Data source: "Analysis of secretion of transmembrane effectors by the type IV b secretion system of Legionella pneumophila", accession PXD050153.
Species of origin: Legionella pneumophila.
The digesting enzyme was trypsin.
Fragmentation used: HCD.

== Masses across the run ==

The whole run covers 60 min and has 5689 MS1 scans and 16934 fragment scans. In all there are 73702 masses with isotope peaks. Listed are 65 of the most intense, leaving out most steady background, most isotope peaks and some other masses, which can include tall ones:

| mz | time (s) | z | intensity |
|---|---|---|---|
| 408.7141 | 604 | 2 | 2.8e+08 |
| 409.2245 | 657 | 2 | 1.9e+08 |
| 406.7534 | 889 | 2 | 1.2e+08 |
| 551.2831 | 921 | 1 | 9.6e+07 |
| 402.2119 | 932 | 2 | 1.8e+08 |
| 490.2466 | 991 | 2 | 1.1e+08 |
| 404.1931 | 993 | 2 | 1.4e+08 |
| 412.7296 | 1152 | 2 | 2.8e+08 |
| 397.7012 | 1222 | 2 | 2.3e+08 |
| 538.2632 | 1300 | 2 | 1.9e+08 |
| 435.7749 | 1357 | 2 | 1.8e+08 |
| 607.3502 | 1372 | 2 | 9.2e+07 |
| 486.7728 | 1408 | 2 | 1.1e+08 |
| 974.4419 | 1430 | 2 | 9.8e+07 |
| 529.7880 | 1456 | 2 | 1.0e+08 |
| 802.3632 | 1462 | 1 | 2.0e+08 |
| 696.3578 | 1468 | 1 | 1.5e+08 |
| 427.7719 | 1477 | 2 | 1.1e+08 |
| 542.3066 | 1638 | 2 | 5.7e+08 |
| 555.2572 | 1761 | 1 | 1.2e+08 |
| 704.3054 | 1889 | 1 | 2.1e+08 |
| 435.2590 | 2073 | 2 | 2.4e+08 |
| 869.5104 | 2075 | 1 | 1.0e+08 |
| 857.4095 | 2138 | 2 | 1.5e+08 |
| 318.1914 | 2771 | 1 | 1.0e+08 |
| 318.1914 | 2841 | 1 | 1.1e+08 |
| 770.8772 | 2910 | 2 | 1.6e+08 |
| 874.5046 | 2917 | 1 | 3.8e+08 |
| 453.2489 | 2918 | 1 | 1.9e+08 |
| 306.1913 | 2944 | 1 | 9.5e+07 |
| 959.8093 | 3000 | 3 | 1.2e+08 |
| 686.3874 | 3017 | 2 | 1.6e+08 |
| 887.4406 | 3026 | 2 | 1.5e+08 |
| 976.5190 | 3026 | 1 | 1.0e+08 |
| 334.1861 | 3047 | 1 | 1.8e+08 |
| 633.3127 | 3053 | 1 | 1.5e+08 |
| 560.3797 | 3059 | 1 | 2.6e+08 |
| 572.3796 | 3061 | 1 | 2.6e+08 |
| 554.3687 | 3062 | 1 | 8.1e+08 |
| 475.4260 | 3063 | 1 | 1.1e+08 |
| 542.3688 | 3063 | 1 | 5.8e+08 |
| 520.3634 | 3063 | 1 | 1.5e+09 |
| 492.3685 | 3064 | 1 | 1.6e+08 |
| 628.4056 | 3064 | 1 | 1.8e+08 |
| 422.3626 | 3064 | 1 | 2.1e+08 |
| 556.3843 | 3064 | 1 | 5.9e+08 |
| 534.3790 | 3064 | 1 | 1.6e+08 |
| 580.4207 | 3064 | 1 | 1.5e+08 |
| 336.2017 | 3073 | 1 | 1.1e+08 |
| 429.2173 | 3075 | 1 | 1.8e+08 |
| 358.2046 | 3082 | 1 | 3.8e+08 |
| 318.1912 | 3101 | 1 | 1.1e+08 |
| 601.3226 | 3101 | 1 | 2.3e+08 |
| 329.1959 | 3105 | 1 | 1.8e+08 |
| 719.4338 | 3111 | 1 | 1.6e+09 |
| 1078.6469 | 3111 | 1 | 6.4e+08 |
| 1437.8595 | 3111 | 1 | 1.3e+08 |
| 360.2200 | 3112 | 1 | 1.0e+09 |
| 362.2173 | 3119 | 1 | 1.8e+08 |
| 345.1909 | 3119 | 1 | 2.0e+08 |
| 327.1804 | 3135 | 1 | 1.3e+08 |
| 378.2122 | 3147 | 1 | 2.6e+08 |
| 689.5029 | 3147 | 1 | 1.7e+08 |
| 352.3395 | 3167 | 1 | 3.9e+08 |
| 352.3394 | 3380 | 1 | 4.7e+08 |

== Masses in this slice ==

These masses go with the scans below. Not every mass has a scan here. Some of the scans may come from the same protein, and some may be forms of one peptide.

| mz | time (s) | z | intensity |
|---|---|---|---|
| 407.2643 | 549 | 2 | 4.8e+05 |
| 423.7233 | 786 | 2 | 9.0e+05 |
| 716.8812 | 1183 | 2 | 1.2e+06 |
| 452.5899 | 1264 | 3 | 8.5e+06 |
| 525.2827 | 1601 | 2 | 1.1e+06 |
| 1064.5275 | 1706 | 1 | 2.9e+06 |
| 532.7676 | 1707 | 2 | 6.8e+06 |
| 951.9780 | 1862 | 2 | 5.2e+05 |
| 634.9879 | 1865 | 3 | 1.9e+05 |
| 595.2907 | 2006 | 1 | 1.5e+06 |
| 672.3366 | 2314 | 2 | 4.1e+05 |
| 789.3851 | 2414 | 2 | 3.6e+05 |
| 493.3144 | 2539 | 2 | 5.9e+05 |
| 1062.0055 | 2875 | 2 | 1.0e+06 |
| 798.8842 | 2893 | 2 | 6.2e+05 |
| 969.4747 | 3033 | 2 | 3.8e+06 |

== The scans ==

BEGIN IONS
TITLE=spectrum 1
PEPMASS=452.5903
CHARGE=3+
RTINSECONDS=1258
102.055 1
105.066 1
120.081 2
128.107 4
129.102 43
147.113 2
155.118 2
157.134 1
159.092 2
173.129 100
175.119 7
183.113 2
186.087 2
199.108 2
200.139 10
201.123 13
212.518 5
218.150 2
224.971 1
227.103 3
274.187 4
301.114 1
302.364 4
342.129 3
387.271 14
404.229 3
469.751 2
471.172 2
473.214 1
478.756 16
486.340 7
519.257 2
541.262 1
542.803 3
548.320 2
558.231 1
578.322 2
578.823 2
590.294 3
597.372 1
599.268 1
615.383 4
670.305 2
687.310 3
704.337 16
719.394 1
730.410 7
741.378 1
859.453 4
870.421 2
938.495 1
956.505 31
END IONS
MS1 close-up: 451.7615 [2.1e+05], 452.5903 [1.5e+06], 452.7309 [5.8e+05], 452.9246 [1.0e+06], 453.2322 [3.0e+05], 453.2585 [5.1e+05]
Peak annotations: -
Sequence: not identified

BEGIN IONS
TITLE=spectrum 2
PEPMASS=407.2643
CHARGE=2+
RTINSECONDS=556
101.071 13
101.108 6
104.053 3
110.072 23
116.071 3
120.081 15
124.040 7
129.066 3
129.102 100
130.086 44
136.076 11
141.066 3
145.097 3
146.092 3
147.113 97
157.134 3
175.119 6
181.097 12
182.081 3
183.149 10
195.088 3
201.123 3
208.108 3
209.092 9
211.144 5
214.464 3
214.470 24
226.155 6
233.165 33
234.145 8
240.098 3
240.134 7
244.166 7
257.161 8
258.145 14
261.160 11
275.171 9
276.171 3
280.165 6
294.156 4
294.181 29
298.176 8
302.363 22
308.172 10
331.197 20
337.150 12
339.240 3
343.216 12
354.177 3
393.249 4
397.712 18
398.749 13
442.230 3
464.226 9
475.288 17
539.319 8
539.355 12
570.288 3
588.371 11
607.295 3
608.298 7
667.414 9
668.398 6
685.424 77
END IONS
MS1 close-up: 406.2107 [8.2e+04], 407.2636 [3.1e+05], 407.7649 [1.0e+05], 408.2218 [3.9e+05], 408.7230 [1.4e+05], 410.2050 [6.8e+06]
Peak annotations: -
Sequence: unassigned

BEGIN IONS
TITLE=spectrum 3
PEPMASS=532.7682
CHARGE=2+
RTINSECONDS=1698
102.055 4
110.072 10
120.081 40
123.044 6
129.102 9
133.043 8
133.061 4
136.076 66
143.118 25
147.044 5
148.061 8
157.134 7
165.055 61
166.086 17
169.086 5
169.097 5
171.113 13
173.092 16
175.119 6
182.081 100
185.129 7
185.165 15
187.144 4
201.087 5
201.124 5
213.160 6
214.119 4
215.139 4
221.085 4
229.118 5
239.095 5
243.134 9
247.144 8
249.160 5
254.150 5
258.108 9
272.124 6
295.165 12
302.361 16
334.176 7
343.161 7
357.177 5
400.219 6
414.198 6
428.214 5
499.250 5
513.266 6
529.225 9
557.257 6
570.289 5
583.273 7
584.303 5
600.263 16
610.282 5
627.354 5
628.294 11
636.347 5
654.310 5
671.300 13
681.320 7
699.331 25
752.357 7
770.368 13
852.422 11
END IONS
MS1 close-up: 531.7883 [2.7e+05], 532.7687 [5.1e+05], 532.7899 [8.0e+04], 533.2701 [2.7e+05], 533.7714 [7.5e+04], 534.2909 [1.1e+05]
Peak annotations: y1 +Y = 182.081; y2 +I = 295.165; b2 +AV = 171.113; b4 +GE = 357.177; b5 +A = 428.214; b6 +E = 557.257; b7 +A = 628.294; b8 +A = 699.331; b9 +A = 770.368; b7-H2O = 610.282; b8-H2O = 681.320; b9-H2O = 752.357; a2 = 143.118; a5 = 400.219; internal AAA = 214.119; internal GEA = 258.108; internal AEA = 272.124; internal AEAA = 343.161; imm(E) = 102.055; imm(Y) = 136.076
Sequence: AVGEAEAAAIY [99%]
From: Protein HflC (hflC, A0A2S6FBK2)

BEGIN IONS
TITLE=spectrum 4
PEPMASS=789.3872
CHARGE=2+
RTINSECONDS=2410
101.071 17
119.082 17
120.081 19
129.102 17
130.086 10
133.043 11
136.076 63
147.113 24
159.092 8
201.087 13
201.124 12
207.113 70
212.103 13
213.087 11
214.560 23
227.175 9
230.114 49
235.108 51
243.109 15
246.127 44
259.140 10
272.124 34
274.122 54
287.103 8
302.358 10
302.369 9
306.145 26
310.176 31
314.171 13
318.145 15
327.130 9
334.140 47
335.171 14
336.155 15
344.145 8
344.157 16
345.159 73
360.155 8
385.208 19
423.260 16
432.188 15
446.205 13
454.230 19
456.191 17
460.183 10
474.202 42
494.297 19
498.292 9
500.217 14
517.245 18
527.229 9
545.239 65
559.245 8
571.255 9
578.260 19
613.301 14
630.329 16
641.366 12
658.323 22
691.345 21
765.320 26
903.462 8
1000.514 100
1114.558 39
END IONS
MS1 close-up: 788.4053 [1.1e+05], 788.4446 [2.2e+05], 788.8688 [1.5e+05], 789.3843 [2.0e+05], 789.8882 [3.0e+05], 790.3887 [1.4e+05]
Peak annotations: y1 +K = 147.113; y2 +Y = 310.176; y3 +L = 423.260; y4 +A = 494.297; y5 +F = 641.366; y7 +DF = 903.462; y8 +P = 1000.514; y9 +N = 1114.558; b2 +AY = 235.108; b3 +T = 336.155; b5 +QN = 578.260; y1-H2O = 129.102; y1-NH3 = 130.086; y10-NH3++ = 613.301; b3-H2O = 318.145; b4-H2O = 446.205; a2 = 207.113; internal NPD = 327.130; internal TQN = 344.157; internal PDF = 360.155; internal NPDF = 474.202; internal PDFFAL = 691.345; imm(Q) = 101.071; imm(F) = 120.081; imm(Y) = 136.076
Sequence: AYTQNPDFFALYK [99%]
From: Protein HflC (hflC, A0A2S6FBK2)

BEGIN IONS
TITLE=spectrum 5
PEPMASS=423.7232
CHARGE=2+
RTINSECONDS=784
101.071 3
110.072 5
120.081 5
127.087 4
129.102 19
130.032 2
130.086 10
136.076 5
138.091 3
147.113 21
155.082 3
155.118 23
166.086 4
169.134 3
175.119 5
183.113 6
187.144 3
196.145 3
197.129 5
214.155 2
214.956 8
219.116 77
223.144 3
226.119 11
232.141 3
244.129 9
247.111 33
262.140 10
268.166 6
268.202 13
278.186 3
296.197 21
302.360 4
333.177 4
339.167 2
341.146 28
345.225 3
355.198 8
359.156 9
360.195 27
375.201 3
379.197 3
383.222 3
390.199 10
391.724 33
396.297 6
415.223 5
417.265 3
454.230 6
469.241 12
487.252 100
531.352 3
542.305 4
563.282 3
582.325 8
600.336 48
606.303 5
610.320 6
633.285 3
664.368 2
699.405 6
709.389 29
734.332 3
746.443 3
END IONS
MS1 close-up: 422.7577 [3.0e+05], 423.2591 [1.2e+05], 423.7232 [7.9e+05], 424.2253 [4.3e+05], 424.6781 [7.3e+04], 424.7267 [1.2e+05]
Peak annotations: y1 +K = 147.113; y2 +D = 262.140; y3 +A = 333.177; y4 +G = 390.199; y5 +P = 487.252; y5++ = 244.129; y6 +L = 600.336; y7 +V = 699.405; b2 +M[Oxidation]V = 247.111; b3 +L = 360.195; y1-H2O = 129.102; y1-NH3 = 130.086; y5-H2O = 469.241; y6-H2O = 582.325; b2-CH4SO = 183.113; b3-CH4SO = 296.197; a2 = 219.116; p-CH4SO++ = 391.724; internal PG-CO = 127.087; internal PG = 155.082; internal PGA = 226.119; internal LPG = 268.166; internal PGAD = 341.146
Sequence: M[Oxidation]VLPGADK [99%]
From: Heme A synthase (JBJ86_08890, A0AAN5PJK5)

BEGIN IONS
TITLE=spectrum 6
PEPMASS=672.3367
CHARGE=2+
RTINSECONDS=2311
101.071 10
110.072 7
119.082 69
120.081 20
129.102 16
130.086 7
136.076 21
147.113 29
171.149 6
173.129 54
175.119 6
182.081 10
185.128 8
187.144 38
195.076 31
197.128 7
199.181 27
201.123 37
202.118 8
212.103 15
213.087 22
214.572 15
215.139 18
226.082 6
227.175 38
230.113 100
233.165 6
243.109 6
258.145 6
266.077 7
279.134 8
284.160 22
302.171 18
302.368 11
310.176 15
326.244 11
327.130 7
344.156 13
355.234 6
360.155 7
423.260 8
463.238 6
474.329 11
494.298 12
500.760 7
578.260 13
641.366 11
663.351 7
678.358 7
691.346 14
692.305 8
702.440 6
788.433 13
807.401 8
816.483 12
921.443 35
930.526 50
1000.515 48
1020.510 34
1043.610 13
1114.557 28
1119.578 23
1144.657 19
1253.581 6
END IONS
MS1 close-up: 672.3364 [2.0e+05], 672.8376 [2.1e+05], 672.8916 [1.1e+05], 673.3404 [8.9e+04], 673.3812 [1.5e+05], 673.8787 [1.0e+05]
Relative to scan 4, this peptide measures about 234.10 Da lighter. Recurring here: that scan's y1, y2, y3, y4, y5, y8 and y9. Moved by the same mass: that scan's b5 to 344.156 (b3 here).
Peak annotations: y1 +K = 147.113; y2 +Y = 310.176; y3 +L = 423.260; y4 +A = 494.298; y5 +F = 641.366; y6 +F = 788.433; y8 +PD = 1000.515; y8++ = 500.760; y9 +N = 1114.557; b2 +TQ = 230.113; b3 +N = 344.156; y1-H2O = 129.102; y1-NH3 = 130.086; b2-H2O = 212.103; b2-NH3 = 213.087; b3-NH3 = 327.130; a2 = 202.118; internal PDF = 360.155; internal PDFFA = 578.260; internal PDFFAL = 691.346; imm(Q) = 101.071; imm(F) = 120.081; imm(Y) = 136.076
Sequence: TQNPDFFALYK [99%]
From: Protein HflC (hflC, A0A2S6FBK2)

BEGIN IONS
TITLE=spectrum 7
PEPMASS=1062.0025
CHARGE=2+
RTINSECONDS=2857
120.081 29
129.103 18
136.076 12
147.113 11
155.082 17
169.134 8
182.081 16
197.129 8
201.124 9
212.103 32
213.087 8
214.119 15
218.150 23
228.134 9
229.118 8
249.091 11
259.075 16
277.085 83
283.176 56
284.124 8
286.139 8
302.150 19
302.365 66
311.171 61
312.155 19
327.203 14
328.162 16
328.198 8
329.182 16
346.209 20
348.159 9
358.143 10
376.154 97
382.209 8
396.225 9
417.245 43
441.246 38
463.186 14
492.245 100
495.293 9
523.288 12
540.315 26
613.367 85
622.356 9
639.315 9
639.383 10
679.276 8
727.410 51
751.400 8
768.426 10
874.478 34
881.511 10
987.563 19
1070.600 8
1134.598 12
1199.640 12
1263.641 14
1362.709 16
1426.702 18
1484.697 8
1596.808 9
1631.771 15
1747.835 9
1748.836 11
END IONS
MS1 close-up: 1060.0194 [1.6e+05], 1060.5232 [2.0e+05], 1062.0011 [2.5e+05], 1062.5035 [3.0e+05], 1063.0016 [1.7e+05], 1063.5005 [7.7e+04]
Peak annotations: y1 +K = 147.113; y2 +A = 218.150; y3 +Q = 346.209; y4 +A = 417.245; y6 +PV = 613.367; y7 +N = 727.410; y8 +F = 874.478; y9 +L = 987.563; y10 +M[Oxidation] = 1134.598; y11 +E = 1263.641; y12 +Y = 1426.702; y15 +SSF = 1747.835; b2 +M[Oxidation]E = 277.085; b3 +V = 376.154; b4 +S = 463.186; y1-H2O = 129.103; y2-NH3 = 201.124; y3-H2O = 328.198; y3-NH3 = 329.182; y10-CH4SO = 1070.600; y11-CH4SO = 1199.640; y12-CH4SO = 1362.709; y14-CH4SO = 1596.808; b2-CH4SO = 213.087; b2-H2O = 259.075; b3-CH4SO = 312.155; b3-H2O = 358.143; b6-H2O = 679.276; a2 = 249.091; a3 = 348.159; internal PV-CO = 169.134; internal PV = 197.129; internal NP = 212.103; internal EV = 229.118; internal NPV = 311.171; internal NPVA = 382.209; internal PVAQ = 396.225; imm(F) = 120.081; imm(Y) = 136.076; y15 13C = 1748.836
Sequence: M[Oxidation]EVSSFYEM[Oxidation]LFNPVAQAK [90%]
From: Cytochrome bd-I ubiquinol oxidase subunit CydA (JBJ86_12405, A0AAN5PJI9)

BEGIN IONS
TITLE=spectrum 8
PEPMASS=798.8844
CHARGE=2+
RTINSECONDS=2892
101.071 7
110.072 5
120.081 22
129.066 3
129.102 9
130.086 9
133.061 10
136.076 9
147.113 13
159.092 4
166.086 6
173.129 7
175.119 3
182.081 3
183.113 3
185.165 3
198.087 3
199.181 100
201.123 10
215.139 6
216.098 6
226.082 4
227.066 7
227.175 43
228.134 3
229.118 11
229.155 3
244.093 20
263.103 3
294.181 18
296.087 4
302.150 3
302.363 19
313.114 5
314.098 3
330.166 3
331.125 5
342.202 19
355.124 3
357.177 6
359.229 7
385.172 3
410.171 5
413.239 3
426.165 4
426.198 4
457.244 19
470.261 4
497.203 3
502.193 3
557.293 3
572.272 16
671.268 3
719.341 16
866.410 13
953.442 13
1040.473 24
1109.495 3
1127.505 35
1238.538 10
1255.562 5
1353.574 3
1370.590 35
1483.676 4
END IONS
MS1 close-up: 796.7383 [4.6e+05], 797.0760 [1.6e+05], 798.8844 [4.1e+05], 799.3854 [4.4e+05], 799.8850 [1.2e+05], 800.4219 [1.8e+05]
Peak annotations: y1 +K = 147.113; y2 +F = 294.181; y3 +Y = 457.244; y4 +D = 572.272; y5 +F = 719.341; y6 +F = 866.410; y7 +S = 953.442; y8 +S = 1040.473; y9 +S = 1127.505; y10 +Q = 1255.562; y11 +D = 1370.590; y12 +L = 1483.676; b2 +IL = 227.175; b3 +D = 342.202; b4 +Q = 470.261; b5 +S = 557.293; y1-H2O = 129.102; y1-NH3 = 130.086; y9-H2O = 1109.495; y10-NH3 = 1238.538; y11-NH3 = 1353.574; a2 = 199.181; internal QS-H2O = 198.087; internal LD-CO = 201.123; internal QS = 216.098; internal LD = 229.118; internal DQ = 244.093; internal FD = 263.103; internal DQS-H2O = 313.114; internal DQS = 331.125; internal LDQ = 357.177; internal FFD = 410.171; internal FDY = 426.165; internal SFFD = 497.203; imm(Q) = 101.071; imm(F) = 120.081; imm(Y) = 136.076
Sequence: ILDQSSSFFDYFK [99%]
From: Protein HflC (hflC, A0A2S6FBK2)

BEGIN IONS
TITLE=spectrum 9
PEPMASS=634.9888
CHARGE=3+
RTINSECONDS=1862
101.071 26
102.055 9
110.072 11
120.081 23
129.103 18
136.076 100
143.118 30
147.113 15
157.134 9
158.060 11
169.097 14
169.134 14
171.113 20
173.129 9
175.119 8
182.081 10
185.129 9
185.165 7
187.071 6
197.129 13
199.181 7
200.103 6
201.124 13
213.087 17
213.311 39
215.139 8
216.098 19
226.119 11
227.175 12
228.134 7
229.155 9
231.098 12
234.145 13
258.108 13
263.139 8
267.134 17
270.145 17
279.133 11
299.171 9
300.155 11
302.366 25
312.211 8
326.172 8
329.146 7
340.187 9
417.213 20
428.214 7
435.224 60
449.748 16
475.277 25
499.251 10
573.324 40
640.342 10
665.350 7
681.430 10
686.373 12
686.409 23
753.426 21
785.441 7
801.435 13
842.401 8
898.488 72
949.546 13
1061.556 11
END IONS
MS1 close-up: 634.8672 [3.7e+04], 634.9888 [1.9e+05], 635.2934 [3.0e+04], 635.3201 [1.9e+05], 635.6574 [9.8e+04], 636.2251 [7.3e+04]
Peak annotations: y1 +K = 147.113; y2 +S = 234.145; y5 +PIE = 573.324; y6 +L = 686.409; y7 +D = 801.435; y8 +P = 898.488; y8++ = 449.748; y9 +Y = 1061.556; b2 +GL = 171.113; b3 +Q = 299.171; b4 +E = 428.214; b5 +A = 499.251; b8 +QSQ = 842.401; y1-H2O = 129.103; a2 = 143.118; internal PDL = 326.172; internal QEA = 329.146; internal PIE = 340.187; internal PDLPIE = 665.350; imm(Q) = 101.071; imm(E) = 102.055; imm(Y) = 136.076
Sequence: GLQEAQSQYPDLPIESK [99%]
From: Heme A synthase (JBJ86_08890, A0AAN5PJK5)

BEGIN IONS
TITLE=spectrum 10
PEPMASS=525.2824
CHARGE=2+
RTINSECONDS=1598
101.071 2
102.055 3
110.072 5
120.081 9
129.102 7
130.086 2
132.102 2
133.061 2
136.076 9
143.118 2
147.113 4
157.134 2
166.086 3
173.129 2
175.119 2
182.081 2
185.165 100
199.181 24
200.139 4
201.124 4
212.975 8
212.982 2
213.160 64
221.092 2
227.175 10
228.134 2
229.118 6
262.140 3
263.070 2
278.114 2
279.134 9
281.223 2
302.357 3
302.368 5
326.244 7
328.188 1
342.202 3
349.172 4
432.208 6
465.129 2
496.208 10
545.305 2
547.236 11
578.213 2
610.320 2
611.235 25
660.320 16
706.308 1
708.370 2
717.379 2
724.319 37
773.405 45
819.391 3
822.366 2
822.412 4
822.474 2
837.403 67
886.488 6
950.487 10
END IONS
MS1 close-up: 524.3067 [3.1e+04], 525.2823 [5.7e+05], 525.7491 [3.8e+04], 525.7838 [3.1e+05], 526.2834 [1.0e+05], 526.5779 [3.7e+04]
Peak annotations: y1 +K = 147.113; y2 +D = 262.140; y3 +S = 349.172; y4 +M[Oxidation] = 496.208; y5 +D = 611.235; y6 +L = 724.319; y7 +L = 837.403; y8 +L = 950.487; b2 +VL = 213.160; b3 +L = 326.244; y1-H2O = 129.102; y1-NH3 = 130.086; y4-CH4SO = 432.208; y5-CH4SO = 547.236; y6-CH4SO = 660.320; y6-H2O = 706.308; y7-CH4SO = 773.405; y7-H2O = 819.391; y8-CH4SO = 886.488; a2 = 185.165; internal LL-CO = 199.181; internal LD-CO = 201.124; internal LL = 227.175; internal LD = 229.118; internal DM[Oxidation] = 263.070; internal LLD = 342.202; internal DM[Oxidation]SD = 465.129
Sequence: VLLLDM[Oxidation]SDK [99%]
From: VWA domain-containing protein (JBJ86_04025, A0AAN5PF72)

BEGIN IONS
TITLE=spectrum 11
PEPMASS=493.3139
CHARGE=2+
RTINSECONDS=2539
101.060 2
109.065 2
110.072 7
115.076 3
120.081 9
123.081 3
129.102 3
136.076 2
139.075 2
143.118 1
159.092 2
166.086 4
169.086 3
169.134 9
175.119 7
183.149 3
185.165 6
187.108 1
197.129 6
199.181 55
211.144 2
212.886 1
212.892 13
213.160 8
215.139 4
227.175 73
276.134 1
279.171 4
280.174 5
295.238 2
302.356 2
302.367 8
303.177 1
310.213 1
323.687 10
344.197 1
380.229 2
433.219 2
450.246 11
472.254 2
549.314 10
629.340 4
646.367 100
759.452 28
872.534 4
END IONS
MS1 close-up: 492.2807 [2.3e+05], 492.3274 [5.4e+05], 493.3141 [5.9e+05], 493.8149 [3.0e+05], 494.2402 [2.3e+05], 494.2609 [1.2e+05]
Peak annotations: y1 +R = 175.119; y2 +Q = 303.177; y3 +F = 450.246; y4 +V = 549.314; y5 +P = 646.367; y5++ = 323.687; y6 +L = 759.452; y6++ = 380.229; y7 +L = 872.534; b2 +LL = 227.175; y3-NH3 = 433.219; y5-NH3 = 629.340; a2 = 199.181; internal PV-CO = 169.134; internal LP-CO = 183.149; internal PV = 197.129; internal LP = 211.144; internal FQ = 276.134; internal LPV = 310.213; internal PVF = 344.197; internal PVFQ = 472.254; imm(F) = 120.081
Sequence: LLLPVFQR [99%]
From: VWA domain-containing protein (JBJ86_04025, A0AAN5PF72)

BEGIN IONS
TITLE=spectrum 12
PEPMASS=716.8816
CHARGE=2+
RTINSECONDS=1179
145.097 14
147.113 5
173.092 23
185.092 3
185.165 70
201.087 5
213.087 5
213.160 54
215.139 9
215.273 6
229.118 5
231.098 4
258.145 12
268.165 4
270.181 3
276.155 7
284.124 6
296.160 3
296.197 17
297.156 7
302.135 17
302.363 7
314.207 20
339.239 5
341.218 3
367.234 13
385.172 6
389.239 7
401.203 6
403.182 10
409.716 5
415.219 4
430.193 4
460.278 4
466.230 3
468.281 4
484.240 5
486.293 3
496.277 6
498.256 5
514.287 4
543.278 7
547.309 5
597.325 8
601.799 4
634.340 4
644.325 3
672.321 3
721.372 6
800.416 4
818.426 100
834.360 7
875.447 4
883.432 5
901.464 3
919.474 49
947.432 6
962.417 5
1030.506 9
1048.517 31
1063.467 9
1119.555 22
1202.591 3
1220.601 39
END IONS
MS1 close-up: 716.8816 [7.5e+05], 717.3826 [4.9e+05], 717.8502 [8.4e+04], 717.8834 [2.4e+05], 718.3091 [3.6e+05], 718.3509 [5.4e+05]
Peak annotations: y1 +K = 147.113; y2 +E = 276.155; y3 +I = 389.239; y4 +A = 460.278; y5 +S = 547.309; y6 +S = 634.340; y7 +S = 721.372; y8 +P = 818.426; y8++ = 409.716; y9 +T = 919.474; y10 +E = 1048.517; y11 +A = 1119.555; y12 +T = 1220.601; b2 +VL = 213.160; b3 +T = 314.207; b5 +AE = 514.287; y2-H2O = 258.145; y8-H2O = 800.416; y8-NH3++ = 401.203; y9-H2O = 901.464; y10-H2O = 1030.506; y12-H2O = 1202.591; y12-H2O++ = 601.799; b3-H2O = 296.197; b4-H2O = 367.234; b5-H2O = 496.277; b6-H2O = 597.325; a2 = 185.165; a5 = 486.293; internal TA-CO = 145.097; internal TA = 173.092; internal PS = 185.092; internal AE = 201.087; internal ET-H2O = 213.087; internal LT = 215.139; internal ET = 231.098; internal TAE-H2O = 284.124; internal TAE = 302.135; internal TAET = 403.182; internal LTAE = 415.219; internal PSSSA = 430.193; internal PSSSAI = 543.278
Sequence: VLTAETPSSSAIEK [99%]
From: VWA domain-containing protein (JBJ86_04025, A0AAN5PF72)

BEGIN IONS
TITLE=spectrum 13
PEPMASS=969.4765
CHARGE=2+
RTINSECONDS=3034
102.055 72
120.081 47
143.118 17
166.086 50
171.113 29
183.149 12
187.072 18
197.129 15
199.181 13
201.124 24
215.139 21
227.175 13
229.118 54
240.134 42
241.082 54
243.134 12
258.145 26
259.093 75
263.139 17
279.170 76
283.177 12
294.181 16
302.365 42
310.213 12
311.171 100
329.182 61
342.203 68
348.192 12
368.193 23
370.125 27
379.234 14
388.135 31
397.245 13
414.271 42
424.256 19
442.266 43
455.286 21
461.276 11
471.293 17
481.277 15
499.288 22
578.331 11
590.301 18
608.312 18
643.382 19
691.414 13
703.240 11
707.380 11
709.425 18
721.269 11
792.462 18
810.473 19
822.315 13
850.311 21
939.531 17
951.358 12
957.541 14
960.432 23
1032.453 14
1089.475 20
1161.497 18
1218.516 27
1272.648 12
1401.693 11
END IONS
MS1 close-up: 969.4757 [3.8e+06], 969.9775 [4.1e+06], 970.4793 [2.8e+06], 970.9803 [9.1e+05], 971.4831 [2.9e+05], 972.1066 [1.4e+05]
Peak annotations: y2 +FK = 294.181; b2 +DI = 229.118; b3 +L = 342.203; b4 +I = 455.286; a2 = 201.124; imm(F) = 120.081
Sequence: DILILDQSSSFFDYFK [90%]
From: Protein HflC (hflC, A0A2S6FBK2)

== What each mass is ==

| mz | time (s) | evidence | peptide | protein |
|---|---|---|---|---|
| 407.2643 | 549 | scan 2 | not assigned | - |
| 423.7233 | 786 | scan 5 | M[Oxidation]VLPGADK | Heme A synthase (A0AAN5PJK5) |
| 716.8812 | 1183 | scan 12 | VLTAETPSSSAIEK | VWA domain-containing protein (A0AAN5PF72) |
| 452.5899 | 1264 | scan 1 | not assigned | - |
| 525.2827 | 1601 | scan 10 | VLLLDM[Oxidation]SDK | VWA domain-containing protein (A0AAN5PF72) |
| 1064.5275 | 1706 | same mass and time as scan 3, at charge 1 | AVGEAEAAAIY | hflC |
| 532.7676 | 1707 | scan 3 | AVGEAEAAAIY | hflC |
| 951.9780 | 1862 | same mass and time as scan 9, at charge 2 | GLQEAQSQYPDLPIESK | Heme A synthase (A0AAN5PJK5) |
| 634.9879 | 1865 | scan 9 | GLQEAQSQYPDLPIESK | Heme A synthase (A0AAN5PJK5) |
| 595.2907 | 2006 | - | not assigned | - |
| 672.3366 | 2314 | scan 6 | TQNPDFFALYK | hflC |
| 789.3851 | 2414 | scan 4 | AYTQNPDFFALYK | hflC |
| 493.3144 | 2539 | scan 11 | LLLPVFQR | VWA domain-containing protein (A0AAN5PF72) |
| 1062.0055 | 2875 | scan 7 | M[Oxidation]EVSSFYEM[Oxidation]LFNPVAQAK | Cytochrome bd-I ubiquinol oxidase subunit CydA (A0AAN5PJI9) |
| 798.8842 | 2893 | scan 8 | ILDQSSSFFDYFK | hflC |
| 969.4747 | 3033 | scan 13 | DILILDQSSSFFDYFK | hflC |

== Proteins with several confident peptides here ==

- Scans 3, 4, 6, 8 and 13: 5 peptides of Protein HflC (hflC, A0A2S6FBK2). These scans cover residues 239-249, 252-264 and 278-293 of its 306 residues.
- Scans 5 and 9: 2 peptides of Heme A synthase (JBJ86_08890, A0AAN5PJK5). These scans cover residues 54-78 of its 343 residues.
- Scans 10, 11 and 12: 3 peptides of VWA domain-containing protein (JBJ86_04025, A0AAN5PF72). These scans cover residues 95-103, 197-210 and 295-302 of its 310 residues.